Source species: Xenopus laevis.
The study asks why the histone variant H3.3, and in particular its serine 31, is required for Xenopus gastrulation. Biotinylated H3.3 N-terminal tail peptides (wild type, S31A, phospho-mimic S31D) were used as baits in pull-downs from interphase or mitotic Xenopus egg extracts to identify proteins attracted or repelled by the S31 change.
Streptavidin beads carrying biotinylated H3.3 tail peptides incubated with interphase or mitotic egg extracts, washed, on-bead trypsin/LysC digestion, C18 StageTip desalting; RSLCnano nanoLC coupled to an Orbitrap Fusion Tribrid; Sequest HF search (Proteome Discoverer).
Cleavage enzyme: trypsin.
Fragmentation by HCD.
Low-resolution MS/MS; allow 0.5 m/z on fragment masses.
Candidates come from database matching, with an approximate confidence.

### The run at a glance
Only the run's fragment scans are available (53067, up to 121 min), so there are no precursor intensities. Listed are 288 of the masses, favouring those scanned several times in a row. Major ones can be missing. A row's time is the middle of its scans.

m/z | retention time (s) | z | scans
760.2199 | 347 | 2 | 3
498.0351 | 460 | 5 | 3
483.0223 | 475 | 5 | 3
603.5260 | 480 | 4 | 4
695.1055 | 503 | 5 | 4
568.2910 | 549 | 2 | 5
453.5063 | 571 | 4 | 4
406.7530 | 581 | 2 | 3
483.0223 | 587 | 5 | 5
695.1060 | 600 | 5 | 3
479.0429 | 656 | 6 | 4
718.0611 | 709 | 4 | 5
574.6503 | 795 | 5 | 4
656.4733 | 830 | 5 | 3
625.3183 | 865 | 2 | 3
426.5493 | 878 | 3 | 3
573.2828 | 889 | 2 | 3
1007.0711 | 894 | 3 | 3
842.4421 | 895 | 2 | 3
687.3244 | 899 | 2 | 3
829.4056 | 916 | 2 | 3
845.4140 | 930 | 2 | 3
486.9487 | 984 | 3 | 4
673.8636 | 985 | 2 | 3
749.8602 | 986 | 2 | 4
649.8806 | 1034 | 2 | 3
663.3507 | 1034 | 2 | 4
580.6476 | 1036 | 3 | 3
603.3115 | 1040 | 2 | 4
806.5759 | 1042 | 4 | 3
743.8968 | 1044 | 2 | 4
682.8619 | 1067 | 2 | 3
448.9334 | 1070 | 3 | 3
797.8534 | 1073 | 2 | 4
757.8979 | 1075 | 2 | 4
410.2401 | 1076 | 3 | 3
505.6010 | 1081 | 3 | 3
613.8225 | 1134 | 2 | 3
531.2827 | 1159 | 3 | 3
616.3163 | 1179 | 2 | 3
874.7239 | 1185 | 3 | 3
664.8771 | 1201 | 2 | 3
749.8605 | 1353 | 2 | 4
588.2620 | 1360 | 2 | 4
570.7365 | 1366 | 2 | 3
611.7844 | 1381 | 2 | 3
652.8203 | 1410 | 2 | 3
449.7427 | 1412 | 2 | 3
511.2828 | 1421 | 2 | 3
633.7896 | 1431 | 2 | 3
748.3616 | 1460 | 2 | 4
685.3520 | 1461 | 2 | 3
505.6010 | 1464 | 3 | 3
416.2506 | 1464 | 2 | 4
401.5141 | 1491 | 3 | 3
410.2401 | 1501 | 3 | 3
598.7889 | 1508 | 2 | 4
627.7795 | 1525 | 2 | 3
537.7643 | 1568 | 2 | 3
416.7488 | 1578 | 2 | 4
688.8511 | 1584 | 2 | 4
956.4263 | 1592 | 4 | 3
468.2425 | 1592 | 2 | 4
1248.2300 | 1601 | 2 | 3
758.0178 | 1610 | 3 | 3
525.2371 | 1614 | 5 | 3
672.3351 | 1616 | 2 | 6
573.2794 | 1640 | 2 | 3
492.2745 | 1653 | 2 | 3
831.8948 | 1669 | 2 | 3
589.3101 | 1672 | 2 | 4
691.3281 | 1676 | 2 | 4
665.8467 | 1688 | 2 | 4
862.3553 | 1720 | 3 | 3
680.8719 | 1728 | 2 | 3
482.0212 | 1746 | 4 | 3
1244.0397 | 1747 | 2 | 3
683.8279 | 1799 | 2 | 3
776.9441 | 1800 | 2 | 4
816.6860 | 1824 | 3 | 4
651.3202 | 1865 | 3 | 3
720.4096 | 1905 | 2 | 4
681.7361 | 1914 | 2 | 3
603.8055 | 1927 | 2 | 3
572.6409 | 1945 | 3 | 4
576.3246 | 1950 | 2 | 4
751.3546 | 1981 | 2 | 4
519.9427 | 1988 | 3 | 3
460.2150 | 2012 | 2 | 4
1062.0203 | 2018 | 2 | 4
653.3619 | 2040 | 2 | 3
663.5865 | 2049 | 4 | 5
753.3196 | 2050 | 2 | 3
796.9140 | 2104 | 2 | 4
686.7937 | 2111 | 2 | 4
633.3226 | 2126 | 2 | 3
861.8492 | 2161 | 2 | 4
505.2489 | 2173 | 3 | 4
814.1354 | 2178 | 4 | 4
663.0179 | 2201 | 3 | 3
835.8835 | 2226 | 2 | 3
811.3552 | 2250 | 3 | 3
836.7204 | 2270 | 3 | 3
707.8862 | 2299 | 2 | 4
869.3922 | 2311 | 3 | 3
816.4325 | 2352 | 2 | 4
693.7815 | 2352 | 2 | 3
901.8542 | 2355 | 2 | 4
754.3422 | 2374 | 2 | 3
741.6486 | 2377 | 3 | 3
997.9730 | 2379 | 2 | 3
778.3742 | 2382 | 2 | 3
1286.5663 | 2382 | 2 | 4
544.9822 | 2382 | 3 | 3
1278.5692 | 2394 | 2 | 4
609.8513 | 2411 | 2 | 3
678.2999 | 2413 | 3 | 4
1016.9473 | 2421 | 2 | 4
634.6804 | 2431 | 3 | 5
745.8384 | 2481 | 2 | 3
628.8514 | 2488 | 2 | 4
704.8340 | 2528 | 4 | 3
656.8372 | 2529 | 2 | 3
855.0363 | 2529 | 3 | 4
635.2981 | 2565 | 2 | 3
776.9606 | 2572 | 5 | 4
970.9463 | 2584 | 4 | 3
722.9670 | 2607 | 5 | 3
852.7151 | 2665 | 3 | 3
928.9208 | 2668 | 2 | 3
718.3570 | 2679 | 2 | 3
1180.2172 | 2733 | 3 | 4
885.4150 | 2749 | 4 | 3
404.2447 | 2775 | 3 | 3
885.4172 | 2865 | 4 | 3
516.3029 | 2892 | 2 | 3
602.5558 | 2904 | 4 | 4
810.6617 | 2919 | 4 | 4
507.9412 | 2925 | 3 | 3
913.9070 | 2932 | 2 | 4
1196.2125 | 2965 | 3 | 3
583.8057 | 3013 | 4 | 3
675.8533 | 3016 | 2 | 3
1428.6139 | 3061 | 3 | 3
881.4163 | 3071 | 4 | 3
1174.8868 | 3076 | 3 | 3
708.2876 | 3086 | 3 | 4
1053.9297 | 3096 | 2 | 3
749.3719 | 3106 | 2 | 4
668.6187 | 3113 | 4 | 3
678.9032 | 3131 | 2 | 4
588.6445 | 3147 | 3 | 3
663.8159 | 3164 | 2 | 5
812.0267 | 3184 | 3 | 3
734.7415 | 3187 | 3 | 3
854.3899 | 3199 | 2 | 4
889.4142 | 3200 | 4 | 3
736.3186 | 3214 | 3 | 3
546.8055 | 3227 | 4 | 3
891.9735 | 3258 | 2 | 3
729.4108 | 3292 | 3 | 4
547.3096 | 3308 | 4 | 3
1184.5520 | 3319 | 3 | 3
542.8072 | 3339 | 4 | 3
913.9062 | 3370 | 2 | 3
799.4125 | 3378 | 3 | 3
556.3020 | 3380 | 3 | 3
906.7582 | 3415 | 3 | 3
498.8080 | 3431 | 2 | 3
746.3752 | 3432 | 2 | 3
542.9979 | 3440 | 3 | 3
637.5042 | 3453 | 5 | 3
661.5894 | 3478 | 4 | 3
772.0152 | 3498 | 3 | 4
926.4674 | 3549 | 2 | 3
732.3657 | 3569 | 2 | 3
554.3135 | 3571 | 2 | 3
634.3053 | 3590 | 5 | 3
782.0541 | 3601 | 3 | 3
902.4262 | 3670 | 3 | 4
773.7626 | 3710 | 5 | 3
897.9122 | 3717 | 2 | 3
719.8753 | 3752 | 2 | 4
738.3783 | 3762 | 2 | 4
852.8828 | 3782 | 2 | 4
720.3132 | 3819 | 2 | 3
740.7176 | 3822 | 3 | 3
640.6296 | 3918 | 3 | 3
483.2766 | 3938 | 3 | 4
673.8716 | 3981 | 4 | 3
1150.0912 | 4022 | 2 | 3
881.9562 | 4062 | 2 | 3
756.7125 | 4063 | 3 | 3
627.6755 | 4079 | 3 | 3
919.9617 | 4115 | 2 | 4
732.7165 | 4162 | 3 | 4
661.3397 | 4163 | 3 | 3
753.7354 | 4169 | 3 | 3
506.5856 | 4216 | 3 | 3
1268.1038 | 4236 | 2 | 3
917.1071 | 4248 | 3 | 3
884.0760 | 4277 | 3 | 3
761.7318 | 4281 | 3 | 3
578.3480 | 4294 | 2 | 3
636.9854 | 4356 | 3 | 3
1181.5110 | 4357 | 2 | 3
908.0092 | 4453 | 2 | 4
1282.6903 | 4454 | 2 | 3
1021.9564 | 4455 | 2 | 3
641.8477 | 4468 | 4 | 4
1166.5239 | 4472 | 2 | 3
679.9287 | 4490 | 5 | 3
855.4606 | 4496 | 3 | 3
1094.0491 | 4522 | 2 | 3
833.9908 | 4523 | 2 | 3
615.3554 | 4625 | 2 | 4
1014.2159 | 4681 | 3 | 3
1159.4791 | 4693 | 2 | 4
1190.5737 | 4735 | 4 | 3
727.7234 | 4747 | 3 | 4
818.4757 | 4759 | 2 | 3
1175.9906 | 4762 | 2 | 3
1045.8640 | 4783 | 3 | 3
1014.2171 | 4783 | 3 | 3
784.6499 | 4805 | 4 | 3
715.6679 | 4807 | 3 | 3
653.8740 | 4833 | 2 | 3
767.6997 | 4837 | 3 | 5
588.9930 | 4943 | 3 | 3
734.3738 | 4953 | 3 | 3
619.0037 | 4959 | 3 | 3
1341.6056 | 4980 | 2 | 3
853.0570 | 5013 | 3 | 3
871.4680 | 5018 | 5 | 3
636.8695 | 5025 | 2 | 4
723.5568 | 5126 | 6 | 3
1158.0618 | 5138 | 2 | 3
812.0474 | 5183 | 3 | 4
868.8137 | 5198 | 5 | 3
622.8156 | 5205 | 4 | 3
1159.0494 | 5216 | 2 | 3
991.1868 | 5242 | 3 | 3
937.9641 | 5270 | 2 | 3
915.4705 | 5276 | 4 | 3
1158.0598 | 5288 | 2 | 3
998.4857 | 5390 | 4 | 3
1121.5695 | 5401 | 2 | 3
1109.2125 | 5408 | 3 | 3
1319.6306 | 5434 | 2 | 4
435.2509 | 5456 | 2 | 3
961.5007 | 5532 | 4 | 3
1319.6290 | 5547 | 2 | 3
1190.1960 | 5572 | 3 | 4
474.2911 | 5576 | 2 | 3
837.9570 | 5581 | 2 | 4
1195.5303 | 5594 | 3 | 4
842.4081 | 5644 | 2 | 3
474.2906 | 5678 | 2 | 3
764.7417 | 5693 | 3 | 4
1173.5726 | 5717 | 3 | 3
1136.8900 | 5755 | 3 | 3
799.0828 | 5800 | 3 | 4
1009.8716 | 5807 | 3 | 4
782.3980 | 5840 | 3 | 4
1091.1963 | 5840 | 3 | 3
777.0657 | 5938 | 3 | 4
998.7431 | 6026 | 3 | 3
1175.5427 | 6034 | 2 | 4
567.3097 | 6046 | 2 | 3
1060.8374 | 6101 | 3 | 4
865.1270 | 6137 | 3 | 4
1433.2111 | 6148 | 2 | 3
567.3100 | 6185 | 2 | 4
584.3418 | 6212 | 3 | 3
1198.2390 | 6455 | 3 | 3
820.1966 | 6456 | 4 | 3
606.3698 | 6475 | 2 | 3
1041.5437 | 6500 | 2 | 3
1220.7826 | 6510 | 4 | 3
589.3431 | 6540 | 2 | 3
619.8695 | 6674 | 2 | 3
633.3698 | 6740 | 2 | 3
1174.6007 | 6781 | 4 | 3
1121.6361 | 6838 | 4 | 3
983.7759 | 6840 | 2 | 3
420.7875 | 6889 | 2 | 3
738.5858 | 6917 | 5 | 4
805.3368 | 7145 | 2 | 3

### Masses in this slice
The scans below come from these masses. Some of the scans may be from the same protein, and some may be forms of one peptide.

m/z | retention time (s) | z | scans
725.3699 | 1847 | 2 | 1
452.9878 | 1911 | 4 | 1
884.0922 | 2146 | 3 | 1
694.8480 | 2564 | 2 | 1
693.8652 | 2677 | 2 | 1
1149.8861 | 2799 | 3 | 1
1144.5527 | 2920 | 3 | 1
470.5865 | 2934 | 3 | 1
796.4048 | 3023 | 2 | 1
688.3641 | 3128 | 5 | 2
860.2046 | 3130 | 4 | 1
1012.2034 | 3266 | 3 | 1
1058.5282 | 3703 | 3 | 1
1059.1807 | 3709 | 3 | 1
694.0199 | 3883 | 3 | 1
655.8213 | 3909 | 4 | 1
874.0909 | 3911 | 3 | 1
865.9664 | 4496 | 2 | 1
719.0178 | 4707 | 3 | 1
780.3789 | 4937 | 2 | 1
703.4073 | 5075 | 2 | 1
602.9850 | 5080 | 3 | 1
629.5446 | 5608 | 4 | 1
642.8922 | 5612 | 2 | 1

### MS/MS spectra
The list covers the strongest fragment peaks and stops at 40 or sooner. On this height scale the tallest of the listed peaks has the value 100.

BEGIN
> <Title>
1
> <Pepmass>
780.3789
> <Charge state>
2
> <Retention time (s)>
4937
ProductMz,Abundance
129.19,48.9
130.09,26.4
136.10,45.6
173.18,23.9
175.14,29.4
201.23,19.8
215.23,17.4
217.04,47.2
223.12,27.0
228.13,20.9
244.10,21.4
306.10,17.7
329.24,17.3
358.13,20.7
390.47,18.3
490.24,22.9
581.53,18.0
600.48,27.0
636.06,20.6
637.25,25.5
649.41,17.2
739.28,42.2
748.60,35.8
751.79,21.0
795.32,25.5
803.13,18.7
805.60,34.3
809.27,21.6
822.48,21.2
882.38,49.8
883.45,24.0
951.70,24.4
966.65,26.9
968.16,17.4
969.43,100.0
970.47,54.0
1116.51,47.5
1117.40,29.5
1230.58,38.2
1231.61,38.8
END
Peptide call: TDLNFSSSAFAIMR
Estimated probability: 99%
Explained peaks:
mz,ion
175.14,y1
306.10,y2
490.24,y4
637.25,y5
795.32,y7
882.38,y8
969.43,y9
1116.51,y10
1230.58,y11
217.04,b2
883.45,y8 isotope
970.47,y9 isotope
1117.40,y10 isotope

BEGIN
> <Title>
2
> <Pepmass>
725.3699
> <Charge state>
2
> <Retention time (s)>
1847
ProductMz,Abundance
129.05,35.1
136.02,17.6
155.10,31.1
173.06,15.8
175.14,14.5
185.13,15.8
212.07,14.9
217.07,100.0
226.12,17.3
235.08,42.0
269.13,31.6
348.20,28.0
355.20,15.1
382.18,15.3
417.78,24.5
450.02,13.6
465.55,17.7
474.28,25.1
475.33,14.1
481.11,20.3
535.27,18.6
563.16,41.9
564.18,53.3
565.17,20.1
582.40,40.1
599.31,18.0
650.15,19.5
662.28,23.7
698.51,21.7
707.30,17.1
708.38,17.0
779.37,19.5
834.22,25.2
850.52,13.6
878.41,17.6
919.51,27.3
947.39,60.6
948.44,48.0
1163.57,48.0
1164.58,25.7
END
Peptide call: ATNPSTVSQPHIPT
Estimated probability: 90%
Explained peaks:
mz,ion
217.07,y2
564.18,y5
779.37,y7
878.41,y8
1163.57,y11
582.40,y11 2+
173.06,b2
155.10,b2-H2O
269.13,b3-H2O
565.17,y5 isotope
1164.58,y11 isotope

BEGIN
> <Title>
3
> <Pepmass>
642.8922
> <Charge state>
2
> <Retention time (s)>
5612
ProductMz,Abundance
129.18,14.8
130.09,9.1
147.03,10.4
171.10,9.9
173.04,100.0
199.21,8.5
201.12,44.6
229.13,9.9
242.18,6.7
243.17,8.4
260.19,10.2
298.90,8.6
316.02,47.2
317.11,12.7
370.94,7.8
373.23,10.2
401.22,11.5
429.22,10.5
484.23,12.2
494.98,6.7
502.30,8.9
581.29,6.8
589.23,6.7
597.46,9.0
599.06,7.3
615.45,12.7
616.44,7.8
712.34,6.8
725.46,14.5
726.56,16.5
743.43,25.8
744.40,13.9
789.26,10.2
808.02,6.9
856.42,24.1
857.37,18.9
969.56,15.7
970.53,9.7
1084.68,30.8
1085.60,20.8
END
Peptide call: SLDLIQLEILK
Estimated probability: 99%
Explained peaks:
mz,ion
147.03,y1
260.19,y2
373.23,y3
502.30,y4
615.45,y5
743.43,y6
856.42,y7
969.56,y8
1084.68,y9
201.12,b2
316.02,b3
429.22,b4
242.18,y2-H2O
243.17,y2-NH3
484.23,y4-H2O
597.46,y5-H2O
725.46,y6-H2O
173.04,a2
401.22,a4
744.40,y6 isotope
970.53,y8 isotope
1085.60,y9 isotope

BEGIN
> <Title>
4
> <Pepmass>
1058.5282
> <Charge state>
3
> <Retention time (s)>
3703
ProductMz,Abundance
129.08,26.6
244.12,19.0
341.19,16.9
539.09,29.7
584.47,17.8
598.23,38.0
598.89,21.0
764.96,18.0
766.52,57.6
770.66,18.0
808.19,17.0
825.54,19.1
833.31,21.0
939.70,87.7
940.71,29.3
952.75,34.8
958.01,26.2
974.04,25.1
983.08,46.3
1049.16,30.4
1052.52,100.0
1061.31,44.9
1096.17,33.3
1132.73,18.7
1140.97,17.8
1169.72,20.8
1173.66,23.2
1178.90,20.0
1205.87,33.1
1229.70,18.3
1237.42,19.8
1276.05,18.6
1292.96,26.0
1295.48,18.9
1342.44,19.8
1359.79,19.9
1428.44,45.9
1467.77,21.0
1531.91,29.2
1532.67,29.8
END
Peptide call: KPRPTRAEGSDVANAVLDGADCIMLSGETAK picked at isotope +1
Estimated probability: 20%
Other candidates: KPRPTRAEGSDVAN[Deamidated]AVLDGADCIMLSGETAK (15%); something else (65%)
Explained peaks, assuming the first:
mz,ion
1052.52,y10
584.47,y11 2+
1295.48,y13
983.08,y29 3+
598.23,b11 2+
825.54,b16 2+
939.70,b18 2+
1061.31,b21 2+
129.08,y1-H2O

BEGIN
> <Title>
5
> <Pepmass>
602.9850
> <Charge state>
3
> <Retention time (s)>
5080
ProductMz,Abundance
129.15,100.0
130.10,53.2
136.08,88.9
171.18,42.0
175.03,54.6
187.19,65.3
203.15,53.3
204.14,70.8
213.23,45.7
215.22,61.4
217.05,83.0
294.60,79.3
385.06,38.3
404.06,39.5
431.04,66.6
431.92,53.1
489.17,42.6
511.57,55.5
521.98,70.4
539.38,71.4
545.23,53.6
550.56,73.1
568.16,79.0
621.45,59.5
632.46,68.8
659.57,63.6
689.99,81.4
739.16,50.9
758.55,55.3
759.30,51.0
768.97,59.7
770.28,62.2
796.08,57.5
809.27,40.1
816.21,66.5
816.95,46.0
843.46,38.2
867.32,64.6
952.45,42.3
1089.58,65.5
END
Peptide call: TDLTILQDHTFSFLR
Estimated probability: 99%
Explained peaks:
mz,ion
175.03,y1
521.98,y4
770.28,y6
511.57,y8 2+
632.46,y10 2+
739.16,y12 2+
796.08,y13 2+
217.05,b2
431.04,b4
816.95,b14 2+

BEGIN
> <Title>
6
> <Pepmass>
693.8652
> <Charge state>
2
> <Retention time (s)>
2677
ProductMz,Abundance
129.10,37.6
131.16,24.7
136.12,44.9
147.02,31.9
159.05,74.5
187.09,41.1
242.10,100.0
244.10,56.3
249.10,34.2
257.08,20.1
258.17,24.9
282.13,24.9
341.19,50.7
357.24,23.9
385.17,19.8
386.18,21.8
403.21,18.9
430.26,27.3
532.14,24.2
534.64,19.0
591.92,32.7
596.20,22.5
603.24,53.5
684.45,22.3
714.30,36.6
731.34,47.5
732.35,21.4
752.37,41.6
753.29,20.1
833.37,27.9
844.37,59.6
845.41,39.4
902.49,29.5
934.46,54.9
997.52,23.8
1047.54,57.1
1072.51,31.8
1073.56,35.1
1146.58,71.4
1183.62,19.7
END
Peptide call: SVQDLLQAEQQK
Estimated probability: 99%
Explained peaks:
mz,ion
147.02,y1
403.21,y3
532.14,y4
603.24,y5
731.34,y6
844.37,y7
1072.51,y9
187.09,b2
430.26,b4
129.10,y1-H2O
257.08,y2-H2O
258.17,y2-NH3
385.17,y3-H2O
386.18,y3-NH3
357.24,y6-H2O 2+
1183.62,y10-NH3
159.05,a2
732.35,y6 isotope
845.41,y7 isotope

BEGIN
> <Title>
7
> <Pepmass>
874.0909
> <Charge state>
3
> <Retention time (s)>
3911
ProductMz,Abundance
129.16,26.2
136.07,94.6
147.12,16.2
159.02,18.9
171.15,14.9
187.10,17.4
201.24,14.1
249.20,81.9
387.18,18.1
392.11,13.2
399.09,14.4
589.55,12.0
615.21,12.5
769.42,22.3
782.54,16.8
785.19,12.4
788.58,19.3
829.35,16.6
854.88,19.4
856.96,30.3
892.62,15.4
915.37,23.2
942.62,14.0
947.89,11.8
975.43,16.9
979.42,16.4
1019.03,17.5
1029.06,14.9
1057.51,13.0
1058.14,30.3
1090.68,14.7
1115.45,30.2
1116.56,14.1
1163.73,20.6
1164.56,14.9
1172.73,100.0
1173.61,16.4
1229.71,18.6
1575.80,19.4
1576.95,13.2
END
Peptide call: YLDDNCLAHPNLYIEKEEAELK
Estimated probability: 90%
Explained peaks:
mz,ion
147.12,y1
975.43,y8
1575.80,y13
788.58,y13 2+
856.96,y14 2+
892.62,y15 2+
1057.51,y18 2+
1115.45,y19 2+
1172.73,y20 2+
392.11,b3
129.16,y1-H2O
829.35,y7-NH3
1163.73,y20-H2O 2+
249.20,a2
589.55,y15-H2O 3+ or y5
136.07,immonium Y
1576.95,y13 isotope

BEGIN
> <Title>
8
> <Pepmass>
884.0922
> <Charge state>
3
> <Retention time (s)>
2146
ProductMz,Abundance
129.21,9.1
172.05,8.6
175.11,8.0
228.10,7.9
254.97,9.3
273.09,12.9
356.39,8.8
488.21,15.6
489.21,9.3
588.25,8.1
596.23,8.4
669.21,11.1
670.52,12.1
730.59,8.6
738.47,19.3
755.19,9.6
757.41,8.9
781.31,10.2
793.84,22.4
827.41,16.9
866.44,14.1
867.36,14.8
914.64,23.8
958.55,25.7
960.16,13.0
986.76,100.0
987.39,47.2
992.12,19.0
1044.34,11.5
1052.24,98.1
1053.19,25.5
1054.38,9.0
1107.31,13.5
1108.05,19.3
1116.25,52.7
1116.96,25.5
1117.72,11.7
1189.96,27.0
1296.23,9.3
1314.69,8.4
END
Peptide call: GNTFQMGSSSTHTRPTGSNVDSLLR
Estimated probability: 90%
Explained peaks:
mz,ion
175.11,y1
488.21,y4
1314.69,y12
827.41,y15 2+
914.64,y17 2+
986.76,y19 2+
1052.24,y20 2+
1116.25,y21 2+
1189.96,y22 2+
172.05,b2
273.09,b3
669.21,b13 2+
254.97,b3-H2O
1116.96,b22-NH3 2+ or b22-H2O 2+

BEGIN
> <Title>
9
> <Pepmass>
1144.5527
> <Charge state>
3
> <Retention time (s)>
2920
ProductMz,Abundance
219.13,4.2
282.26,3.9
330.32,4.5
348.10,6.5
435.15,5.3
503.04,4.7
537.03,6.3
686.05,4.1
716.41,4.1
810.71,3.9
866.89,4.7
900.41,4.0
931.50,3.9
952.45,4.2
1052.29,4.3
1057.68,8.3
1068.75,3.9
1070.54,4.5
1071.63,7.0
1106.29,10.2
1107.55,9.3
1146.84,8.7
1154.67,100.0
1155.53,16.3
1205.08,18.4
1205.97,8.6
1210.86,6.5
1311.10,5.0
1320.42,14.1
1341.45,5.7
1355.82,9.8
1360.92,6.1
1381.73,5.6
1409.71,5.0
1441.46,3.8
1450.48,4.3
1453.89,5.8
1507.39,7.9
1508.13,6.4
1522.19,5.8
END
Peptide call: VFTADSTATETPPSGTPQGETALTPEENREGIK
Estimated probability: 90%
Explained peaks:
mz,ion
716.41,y6
1071.63,y9
1057.68,y20 2+
1106.29,y21 2+
1154.67,y22 2+
1205.08,y23 2+
1320.42,y25 2+
1355.82,y26 2+
1507.39,y29 2+
348.10,b3
1311.10,y25-H2O 2+
330.32,b3-H2O
1107.55,b11-NH3
219.13,a2

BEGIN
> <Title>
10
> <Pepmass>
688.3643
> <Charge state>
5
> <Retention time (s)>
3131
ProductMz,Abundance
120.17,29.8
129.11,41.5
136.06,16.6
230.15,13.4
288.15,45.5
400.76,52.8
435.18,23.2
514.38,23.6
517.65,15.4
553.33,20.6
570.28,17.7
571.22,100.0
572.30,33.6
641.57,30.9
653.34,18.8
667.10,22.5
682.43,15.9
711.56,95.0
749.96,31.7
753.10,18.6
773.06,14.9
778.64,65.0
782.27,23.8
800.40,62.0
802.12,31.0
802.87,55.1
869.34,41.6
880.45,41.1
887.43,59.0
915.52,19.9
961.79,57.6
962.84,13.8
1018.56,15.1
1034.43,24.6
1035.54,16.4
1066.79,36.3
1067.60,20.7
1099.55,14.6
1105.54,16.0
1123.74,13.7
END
Peptide call: NVREATESFASNPIHYRPVAVALDTKGPEIR
Estimated probability: 99%
Explained peaks:
mz,ion
288.15,y2
514.38,y4
571.22,y5
915.52,y8
1099.55,y10
961.79,y17 2+
641.57,y17 3+
1018.56,y18 2+
1066.79,y19 2+
711.56,y19 3+
1123.74,y20 2+
778.64,y21 3+
802.12,y22 3+
570.28,b5
887.43,b8
1034.43,b9
517.65,b9 2+
1105.54,b10
682.43,y6-NH3
653.34,b6-H2O
869.34,b8-H2O
400.76,b7 2+ or y7 2+
782.27,b7-H2O or y7-H2O
800.40,y7 or b7
880.45,y24 3+ or b24 3+
120.17,immonium F
136.06,immonium Y
572.30,y5 isotope

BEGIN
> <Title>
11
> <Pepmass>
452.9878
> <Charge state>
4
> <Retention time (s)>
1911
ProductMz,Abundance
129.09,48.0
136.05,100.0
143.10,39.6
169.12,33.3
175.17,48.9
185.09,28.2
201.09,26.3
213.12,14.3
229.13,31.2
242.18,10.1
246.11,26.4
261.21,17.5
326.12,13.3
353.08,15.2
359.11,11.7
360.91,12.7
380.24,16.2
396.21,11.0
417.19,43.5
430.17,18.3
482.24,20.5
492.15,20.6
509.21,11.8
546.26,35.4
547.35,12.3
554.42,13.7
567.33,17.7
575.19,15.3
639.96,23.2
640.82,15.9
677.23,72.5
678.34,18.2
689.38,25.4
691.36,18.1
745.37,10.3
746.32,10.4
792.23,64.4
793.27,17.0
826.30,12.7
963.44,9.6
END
Peptide call: GLYPVESVHMQHAIAR picked at isotope +1
Estimated probability: 99%
Explained peaks:
mz,ion
175.17,y1
246.11,y2
359.11,y3
430.17,y4
567.33,y5
826.30,y7
963.44,y8
482.24,y8 2+
575.19,y10 2+
639.96,y11 2+
689.38,y12 2+
746.32,b7
229.13,y2-NH3
677.23,y6-H2O
143.10,a2
136.05,immonium Y
678.34,y6-H2O isotope

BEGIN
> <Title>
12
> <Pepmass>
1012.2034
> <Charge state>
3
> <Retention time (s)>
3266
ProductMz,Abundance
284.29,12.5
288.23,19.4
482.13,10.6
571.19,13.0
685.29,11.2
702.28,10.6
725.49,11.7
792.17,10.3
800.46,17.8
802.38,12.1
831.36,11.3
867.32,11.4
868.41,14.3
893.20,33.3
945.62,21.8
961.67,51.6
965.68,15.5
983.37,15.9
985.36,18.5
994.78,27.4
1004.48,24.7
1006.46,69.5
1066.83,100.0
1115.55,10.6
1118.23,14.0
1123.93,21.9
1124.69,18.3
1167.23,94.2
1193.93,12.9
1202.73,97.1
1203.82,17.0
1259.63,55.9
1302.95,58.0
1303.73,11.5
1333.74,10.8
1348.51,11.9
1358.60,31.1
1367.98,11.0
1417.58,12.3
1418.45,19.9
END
Peptide call: EATESLASNPIHYRPVAVALDTKGPEIR
Estimated probability: 99%
Explained peaks:
mz,ion
288.23,y2
571.19,y5
800.46,y7
893.20,y16 2+
961.67,y17 2+
1066.83,y19 2+
1123.93,y20 2+
1167.23,y21 2+
1202.73,y22 2+
1259.63,y23 2+
1302.95,y24 2+
1417.58,y26 2+
945.62,y26 3+
702.28,b7
1004.48,b19 2+
1118.23,b21 2+
983.37,b10-NH3
685.29,y13 2+ or b7-NH3
802.38,y22 3+ or y15-H2O 2+
1006.46,p-H2O 3+

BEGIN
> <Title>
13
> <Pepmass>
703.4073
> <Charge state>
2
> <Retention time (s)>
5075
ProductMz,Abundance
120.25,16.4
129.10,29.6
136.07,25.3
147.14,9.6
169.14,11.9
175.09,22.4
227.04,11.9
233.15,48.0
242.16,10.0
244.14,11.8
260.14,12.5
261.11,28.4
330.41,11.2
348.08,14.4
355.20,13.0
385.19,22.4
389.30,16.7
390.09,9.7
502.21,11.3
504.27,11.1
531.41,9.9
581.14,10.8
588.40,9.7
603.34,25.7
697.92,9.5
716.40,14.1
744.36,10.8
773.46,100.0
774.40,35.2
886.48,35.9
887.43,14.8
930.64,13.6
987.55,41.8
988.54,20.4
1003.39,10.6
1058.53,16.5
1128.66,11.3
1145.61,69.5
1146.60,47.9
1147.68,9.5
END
Peptide call: IFSATLGLVDITR
Estimated probability: 99%
Explained peaks:
mz,ion
175.09,y1
389.30,y3
504.27,y4
603.34,y5
716.40,y6
773.46,y7
886.48,y8
987.55,y9
1058.53,y10
1145.61,y11
261.11,b2
348.08,b3
1128.66,y11-NH3
502.21,b5-H2O
233.15,a2
774.40,y7 isotope
887.43,y8 isotope
988.54,y9 isotope
1146.60,y11 isotope

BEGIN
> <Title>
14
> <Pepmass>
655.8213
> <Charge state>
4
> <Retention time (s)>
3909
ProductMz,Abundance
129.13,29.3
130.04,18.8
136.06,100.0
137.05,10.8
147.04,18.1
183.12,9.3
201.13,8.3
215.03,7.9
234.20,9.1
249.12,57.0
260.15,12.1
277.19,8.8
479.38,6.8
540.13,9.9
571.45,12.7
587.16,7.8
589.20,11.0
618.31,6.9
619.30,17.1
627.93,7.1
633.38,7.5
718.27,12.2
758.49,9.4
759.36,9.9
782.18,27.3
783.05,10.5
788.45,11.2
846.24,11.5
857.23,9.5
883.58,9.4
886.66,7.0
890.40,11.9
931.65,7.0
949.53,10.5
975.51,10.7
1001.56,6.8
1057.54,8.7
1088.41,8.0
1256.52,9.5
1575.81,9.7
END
The same neutral mass as scan 7, at another charge and at about the same time. Recurring here: that scan's y1, y8, y13, y13 2+, y14 2+ and y18 2+.
Peptide call: YLDDNCLAHPNLYIEKEEAELK
Estimated probability: 99%
Explained peaks:
mz,ion
147.04,y1
260.15,y2
589.20,y5
718.27,y6
975.51,y8
1088.41,y9
1575.81,y13
788.45,y13 2+
857.23,y14 2+
633.38,y16 3+
1057.54,y18 2+
277.19,b2
1256.52,b11
129.13,y1-H2O
883.58,y15-H2O 2+
890.40,b8-H2O
249.12,a2
136.06,immonium Y

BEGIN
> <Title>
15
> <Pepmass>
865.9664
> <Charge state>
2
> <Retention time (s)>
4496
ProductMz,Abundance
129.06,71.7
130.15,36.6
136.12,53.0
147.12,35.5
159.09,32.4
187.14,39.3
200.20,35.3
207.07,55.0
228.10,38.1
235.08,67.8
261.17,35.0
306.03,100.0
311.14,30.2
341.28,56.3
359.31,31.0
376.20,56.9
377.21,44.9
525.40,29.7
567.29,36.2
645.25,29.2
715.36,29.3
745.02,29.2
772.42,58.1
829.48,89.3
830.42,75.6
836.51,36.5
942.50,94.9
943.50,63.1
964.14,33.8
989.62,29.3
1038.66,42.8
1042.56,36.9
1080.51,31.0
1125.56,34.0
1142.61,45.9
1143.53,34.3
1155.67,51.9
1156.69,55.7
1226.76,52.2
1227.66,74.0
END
Peptide call: SFAAQANVIGPWIQTK
Estimated probability: 99%
Explained peaks:
mz,ion
147.12,y1
376.20,y3
772.42,y6
829.48,y7
942.50,y8
1155.67,y10
1226.76,y11
235.08,b2
306.03,b3
129.06,y1-H2O
207.07,a2
159.09,immonium W
943.50,y8 isotope

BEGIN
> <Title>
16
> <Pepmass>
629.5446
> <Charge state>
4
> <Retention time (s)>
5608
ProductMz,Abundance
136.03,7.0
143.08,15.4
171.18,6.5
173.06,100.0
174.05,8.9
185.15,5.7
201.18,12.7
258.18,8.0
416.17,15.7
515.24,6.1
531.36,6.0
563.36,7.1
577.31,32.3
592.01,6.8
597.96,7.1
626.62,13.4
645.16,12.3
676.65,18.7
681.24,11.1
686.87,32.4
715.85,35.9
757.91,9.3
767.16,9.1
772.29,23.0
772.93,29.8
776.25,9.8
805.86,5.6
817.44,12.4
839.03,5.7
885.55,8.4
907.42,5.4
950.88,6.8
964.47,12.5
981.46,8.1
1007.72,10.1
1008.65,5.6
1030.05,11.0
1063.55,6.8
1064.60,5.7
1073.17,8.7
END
Peptide call: SLGISPFHEFAEVVFTANDSGPR with a calcium ion in place of two protons (+37.947 Da); the site is not settled
Estimated probability: 90%
Explained peaks:
mz,ion
416.17,y4
531.36,y5
645.16,y6
817.44,y8
964.47,y9
1063.55,y10
839.03,y15 2+
907.42,y16 2+
686.87,y18 3+
1073.17,y19 2+
715.85,y19 3+
201.18,b2
258.18,b3
577.31,b10 2+
776.25,b14 2+
173.06,a2
1064.60,y10 isotope

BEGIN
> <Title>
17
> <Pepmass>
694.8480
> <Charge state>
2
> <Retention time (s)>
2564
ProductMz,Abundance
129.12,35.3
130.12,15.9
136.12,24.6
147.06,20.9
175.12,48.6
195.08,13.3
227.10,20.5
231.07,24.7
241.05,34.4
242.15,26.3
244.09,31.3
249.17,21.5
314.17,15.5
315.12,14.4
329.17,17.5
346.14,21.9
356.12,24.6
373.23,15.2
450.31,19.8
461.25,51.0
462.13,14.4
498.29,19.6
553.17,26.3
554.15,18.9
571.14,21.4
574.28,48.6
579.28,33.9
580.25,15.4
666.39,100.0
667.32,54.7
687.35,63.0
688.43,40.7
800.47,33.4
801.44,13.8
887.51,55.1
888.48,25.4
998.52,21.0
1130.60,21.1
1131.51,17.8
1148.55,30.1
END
Peptide call: EEDQSLLLDQAK
Estimated probability: 70%
Other candidates: EEDQSILLDQAK (30%)
These differ only by I and L, which have the same mass.
Explained peaks, assuming the first:
mz,ion
147.06,y1
461.25,y4
574.28,y5
687.35,y6
800.47,y7
887.51,y8
1130.60,y10
129.12,y1-H2O
329.17,y3-NH3
998.52,y9-NH3
241.05,b2-H2O
356.12,b3-H2O
571.14,b5-H2O
231.07,a2
346.14,a3 or y3
462.13,y4 isotope
801.44,y7 isotope
888.48,y8 isotope
1131.51,y10 isotope

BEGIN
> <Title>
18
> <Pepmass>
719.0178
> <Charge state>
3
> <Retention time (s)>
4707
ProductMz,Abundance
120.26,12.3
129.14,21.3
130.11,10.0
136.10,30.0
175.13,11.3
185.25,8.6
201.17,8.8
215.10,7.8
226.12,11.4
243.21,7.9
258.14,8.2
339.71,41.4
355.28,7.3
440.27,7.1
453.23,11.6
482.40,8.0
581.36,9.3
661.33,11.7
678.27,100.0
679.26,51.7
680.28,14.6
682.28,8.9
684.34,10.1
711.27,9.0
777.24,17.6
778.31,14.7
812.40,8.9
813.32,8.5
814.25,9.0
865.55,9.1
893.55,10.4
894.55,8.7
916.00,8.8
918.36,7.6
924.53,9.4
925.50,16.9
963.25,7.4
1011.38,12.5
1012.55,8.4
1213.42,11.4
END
Peptide call: EKEIEAIESDSFVPQMFR
Estimated probability: 99%
Explained peaks:
mz,ion
175.13,y1
453.23,y3
581.36,y4
678.27,y5
339.71,y5 2+
777.24,y6
924.53,y7
1011.38,y8
1213.42,y10
258.14,b2
661.33,y5-NH3
682.28,b6-H2O
925.50,b8-NH3
120.26,immonium F
679.26,y5 isotope
1012.55,y8 isotope

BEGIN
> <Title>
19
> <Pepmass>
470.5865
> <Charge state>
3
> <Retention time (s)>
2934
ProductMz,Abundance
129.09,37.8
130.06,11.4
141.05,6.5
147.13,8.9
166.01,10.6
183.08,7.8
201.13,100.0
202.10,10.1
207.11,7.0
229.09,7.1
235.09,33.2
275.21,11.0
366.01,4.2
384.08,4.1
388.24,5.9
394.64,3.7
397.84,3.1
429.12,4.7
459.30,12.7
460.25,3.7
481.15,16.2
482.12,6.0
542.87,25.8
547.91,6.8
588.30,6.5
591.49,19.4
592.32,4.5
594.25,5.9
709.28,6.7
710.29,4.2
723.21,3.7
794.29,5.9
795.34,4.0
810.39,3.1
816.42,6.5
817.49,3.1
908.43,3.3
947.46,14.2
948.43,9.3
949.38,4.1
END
Peptide call: DLPHMDIEALKK
Estimated probability: 99%
Explained peaks:
mz,ion
147.13,y1
275.21,y2
388.24,y3
459.30,y4
588.30,y5
816.42,y7
947.46,y8
542.87,y9 2+
591.49,y10 2+
229.09,b2
594.25,b5
709.28,b6
129.09,y1-H2O
201.13,a2
460.25,y4 isotope
817.49,y7 isotope
948.43,y8 isotope

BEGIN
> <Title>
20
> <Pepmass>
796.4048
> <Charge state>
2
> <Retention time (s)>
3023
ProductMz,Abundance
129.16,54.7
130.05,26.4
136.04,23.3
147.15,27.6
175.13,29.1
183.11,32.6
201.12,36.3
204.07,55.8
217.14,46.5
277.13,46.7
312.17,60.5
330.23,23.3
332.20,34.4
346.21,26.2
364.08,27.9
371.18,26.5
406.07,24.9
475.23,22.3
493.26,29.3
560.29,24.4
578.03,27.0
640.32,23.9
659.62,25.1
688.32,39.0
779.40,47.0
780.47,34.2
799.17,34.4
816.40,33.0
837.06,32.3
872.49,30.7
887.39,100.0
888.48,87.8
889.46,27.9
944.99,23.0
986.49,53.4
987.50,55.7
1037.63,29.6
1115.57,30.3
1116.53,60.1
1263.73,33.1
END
Peptide call: ISEFEVAQQDLQGK
Estimated probability: 99%
Explained peaks:
mz,ion
147.15,y1
204.07,y2
332.20,y3
560.29,y5
688.32,y6
816.40,y7
887.39,y8
986.49,y9
1115.57,y10
201.12,b2
330.23,b3
129.16,y1-H2O
183.11,b2-H2O
312.17,b3-H2O

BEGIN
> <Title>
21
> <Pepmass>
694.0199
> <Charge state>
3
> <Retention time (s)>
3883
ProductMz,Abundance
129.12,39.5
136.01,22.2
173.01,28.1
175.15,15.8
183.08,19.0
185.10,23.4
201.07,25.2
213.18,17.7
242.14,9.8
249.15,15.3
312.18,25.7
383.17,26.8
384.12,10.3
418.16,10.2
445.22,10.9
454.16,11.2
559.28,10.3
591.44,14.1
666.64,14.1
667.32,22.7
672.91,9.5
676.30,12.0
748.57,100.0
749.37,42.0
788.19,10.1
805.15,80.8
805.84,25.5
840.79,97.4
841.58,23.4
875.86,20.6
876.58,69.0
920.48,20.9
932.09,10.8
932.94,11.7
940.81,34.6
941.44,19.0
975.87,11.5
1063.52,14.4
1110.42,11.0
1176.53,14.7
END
Peptide call: EAEAAIYNQQLFEELRR
Estimated probability: 90%
Explained peaks:
mz,ion
175.15,y1
667.32,y10 2+
445.22,y10 3+
748.57,y11 2+
805.15,y12 2+
840.79,y13 2+
940.81,y15 2+
975.87,y16 2+
201.07,b2
183.08,b2-H2O
312.18,b3-H2O
383.17,b4-H2O
454.16,b5-H2O
173.01,a2
875.86,y14 2+ or b15 2+
136.01,immonium Y

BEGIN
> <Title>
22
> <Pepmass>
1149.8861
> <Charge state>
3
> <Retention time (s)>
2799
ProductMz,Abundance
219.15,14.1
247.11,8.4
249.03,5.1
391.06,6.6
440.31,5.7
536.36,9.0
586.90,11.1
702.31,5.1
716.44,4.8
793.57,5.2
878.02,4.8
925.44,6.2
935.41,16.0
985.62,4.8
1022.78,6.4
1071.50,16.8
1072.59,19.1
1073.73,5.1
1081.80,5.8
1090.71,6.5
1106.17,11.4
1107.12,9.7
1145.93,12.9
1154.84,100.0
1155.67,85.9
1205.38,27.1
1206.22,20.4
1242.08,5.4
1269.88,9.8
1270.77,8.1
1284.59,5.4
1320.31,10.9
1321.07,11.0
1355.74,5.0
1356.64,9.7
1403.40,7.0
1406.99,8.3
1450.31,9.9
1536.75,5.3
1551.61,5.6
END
Peptide call: VFTSDSTATETPPSGTPQGETALTPEENREGIK
Estimated probability: 90%
Explained peaks:
mz,ion
716.44,y6
1071.50,y9
536.36,y9 2+
586.90,y10 2+
1356.64,y12
935.41,y17 2+
985.62,y18 2+
1106.17,y21 2+
1154.84,y22 2+
1205.38,y23 2+
1269.88,y24 2+
1320.31,y25 2+
1355.74,y26 2+
247.11,b2
1081.80,b22 2+
219.15,a2
1145.93,y22-H2O 2+ or y22-NH3 2+

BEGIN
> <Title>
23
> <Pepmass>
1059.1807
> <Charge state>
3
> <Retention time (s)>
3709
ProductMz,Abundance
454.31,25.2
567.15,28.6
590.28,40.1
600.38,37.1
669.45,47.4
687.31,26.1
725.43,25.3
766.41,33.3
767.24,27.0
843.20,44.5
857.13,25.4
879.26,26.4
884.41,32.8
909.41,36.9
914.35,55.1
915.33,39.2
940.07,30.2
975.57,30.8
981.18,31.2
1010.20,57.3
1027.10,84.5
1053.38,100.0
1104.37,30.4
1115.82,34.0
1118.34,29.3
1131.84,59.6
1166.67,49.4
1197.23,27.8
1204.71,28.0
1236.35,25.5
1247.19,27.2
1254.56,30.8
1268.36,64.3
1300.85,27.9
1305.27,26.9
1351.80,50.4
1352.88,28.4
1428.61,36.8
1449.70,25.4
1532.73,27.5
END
Peptide call: TVNHDFEAPSVAVEETPSVAISKS[Phospho]PSQLR
Estimated probability: 60%
Other candidates: TVNHDFEAPSVAVEETPSVAIS[Phospho]KSPSQLR (20%); something else (20%)
These differ only in where the modification sits.
Explained peaks, assuming the first:
mz,ion
600.38,y5
1166.67,y10
1449.70,y13
725.43,y13 2+
1131.84,y21 2+
1305.27,y24 2+
567.15,b5
843.20,b7
914.35,b8
1268.36,b12
669.45,y6-H3PO4
884.41,y8-H3PO4
1254.56,y12-H3PO4
1351.80,y13-H3PO4
1532.73,y14-H2O
1118.34,y22-H3PO4 2+
1053.38,p-H2O 3+
915.33,b8 isotope
1352.88,y13-H3PO4 isotope

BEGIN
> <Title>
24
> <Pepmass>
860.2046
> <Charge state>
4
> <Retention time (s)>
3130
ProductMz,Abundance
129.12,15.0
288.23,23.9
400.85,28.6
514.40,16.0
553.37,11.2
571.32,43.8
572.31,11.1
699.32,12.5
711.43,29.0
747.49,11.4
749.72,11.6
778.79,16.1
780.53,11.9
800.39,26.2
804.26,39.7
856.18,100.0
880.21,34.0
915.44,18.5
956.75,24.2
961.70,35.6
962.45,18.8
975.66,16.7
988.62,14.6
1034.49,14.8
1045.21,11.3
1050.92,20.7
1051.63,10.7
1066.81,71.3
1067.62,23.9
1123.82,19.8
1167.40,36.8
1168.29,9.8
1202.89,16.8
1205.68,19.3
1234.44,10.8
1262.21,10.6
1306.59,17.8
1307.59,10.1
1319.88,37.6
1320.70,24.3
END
Same neutral mass as scan 10, in a different charge state and at about the same time. Shared peaks include that scan's y4, y5, y8, y17 2+, y19 2+, y19 3+, y20 2+ and y21 3+.
Peptide call: NVREATESFASNPIHYRPVAVALDTKGPEIR
Estimated probability: 99%
Explained peaks:
mz,ion
288.23,y2
514.40,y4
571.32,y5
699.32,y6
915.44,y8
961.70,y17 2+
1066.81,y19 2+
711.43,y19 3+
1123.82,y20 2+
749.72,y20 3+
1167.40,y21 2+
778.79,y21 3+
1202.89,y22 2+
1034.49,b9
1306.59,b12
747.49,b20 3+
780.53,b21 3+
1205.68,b22 2+
804.26,b22 3+
1262.21,b23 2+
975.66,b27 3+
1050.92,b29 3+
400.85,b7 2+ or y7 2+
553.37,b10 2+ or y5-H2O
800.39,b7 or y7
880.21,y24 3+ or b24 3+
956.75,b26 3+ or y26 3+
1319.88,y24 2+ or b24 2+
572.31,y5 isotope
1307.59,b12 isotope

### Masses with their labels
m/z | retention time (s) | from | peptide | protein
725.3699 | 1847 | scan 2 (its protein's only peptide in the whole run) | ATNPSTVSQPHIPT | mthfsd (rests on one peptide)
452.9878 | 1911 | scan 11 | GLYPVESVHMQHAIAR picked at isotope +1 | a variant or close relative of pkm
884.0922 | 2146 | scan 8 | GNTFQMGSSSTHTRPTGSNVDSLLR | E3 ubiquitin-protein ligase HUWE1 (A0A8J1LIZ5)
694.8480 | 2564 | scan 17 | EEDQSLLLDQAK (I or L uncertain) | Uncharacterized protein (A0A974CTV5)
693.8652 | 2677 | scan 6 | SVQDLLQAEQQK | Ribosome receptor lysine/proline rich domain-containing protein (A0A974C8H9)
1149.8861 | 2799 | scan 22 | VFTSDSTATETPPSGTPQGETALTPEENREGIK | E3 ubiquitin-protein ligase HUWE1 (A0A8J1LIZ5)
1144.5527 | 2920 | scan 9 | VFTADSTATETPPSGTPQGETALTPEENREGIK | a variant or close relative of E3 ubiquitin-protein ligase HUWE1 (A0A8J1LIZ5)
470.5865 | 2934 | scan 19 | DLPHMDIEALKK | rpl10a
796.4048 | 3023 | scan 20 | ISEFEVAQQDLQGK | Ribosome receptor lysine/proline rich domain-containing protein (A0A974C8H9)
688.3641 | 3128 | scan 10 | NVREATESFASNPIHYRPVAVALDTKGPEIR | a variant or close relative of pkm
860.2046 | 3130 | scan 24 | NVREATESFASNPIHYRPVAVALDTKGPEIR | a variant or close relative of pkm
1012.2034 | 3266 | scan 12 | EATESLASNPIHYRPVAVALDTKGPEIR | pkm
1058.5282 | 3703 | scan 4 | KPRPTRAEGSDVANAVLDGADCIMLSGETAK picked at isotope +1 (only a guess) | pkm, if the peptide is right
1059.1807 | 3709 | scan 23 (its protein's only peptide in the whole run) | TVNHDFEAPSVAVEETPSVAISKS[Phospho]PSQLR (uncertain) | bin1.S, if the peptide is right (rests on one peptide)
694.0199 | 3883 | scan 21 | EAEAAIYNQQLFEELRR | a variant or close relative of pkm
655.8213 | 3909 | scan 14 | YLDDNCLAHPNLYIEKEEAELK | Uncharacterized protein (A0A974CTV5)
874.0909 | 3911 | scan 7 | YLDDNCLAHPNLYIEKEEAELK | Uncharacterized protein (A0A974CTV5)
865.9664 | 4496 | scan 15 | SFAAQANVIGPWIQTK | actn1.S
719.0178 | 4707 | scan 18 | EKEIEAIESDSFVPQMFR | Uncharacterized protein (A0A974CTV5)
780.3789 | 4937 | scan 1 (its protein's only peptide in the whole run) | TDLNFSSSAFAIMR | lrrc47.L (rests on one peptide)
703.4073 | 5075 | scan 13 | IFSATLGLVDITR | parp1
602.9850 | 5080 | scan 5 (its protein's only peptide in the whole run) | TDLTILQDHTFSFLR | chd8.S (rests on one peptide)
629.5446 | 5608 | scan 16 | SLGISPFHEFAEVVFTANDSGPR and a calcium ion in place of two protons (+37.947 Da), position not fixed by the fragments | TTR of Bos taurus, a contaminant
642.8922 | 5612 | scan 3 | SLDLIQLEILK | Ribosome receptor lysine/proline rich domain-containing protein (A0A974C8H9)

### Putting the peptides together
- Scans 3, 6 and 20: 3 peptides of Ribosome receptor lysine/proline rich domain-containing protein (XELAEV_18039843mg, A0A974C8H9). These scans cover residues 516-529, 793-804 and 1273-1283 of its 1361 residues.
- Scans 7, 14, 17 and 18: 3 peptides of Uncharacterized protein (XELAEV_18029756mg, A0A974CTV5). These scans cover residues 203-214, 216-233 and 279-300 of its 319 residues.
- Scans 8, 9 and 22: 3 peptides of E3 ubiquitin-protein ligase HUWE1 (LOC108704466, A0A8J1LIZ5) or of its close relatives.
- Scans 10, 11, 12, 21 and 24: 4 peptides of Pyruvate kinase PKM (pkm, Q92122) or of its close relatives. Scan 4 may belong here too.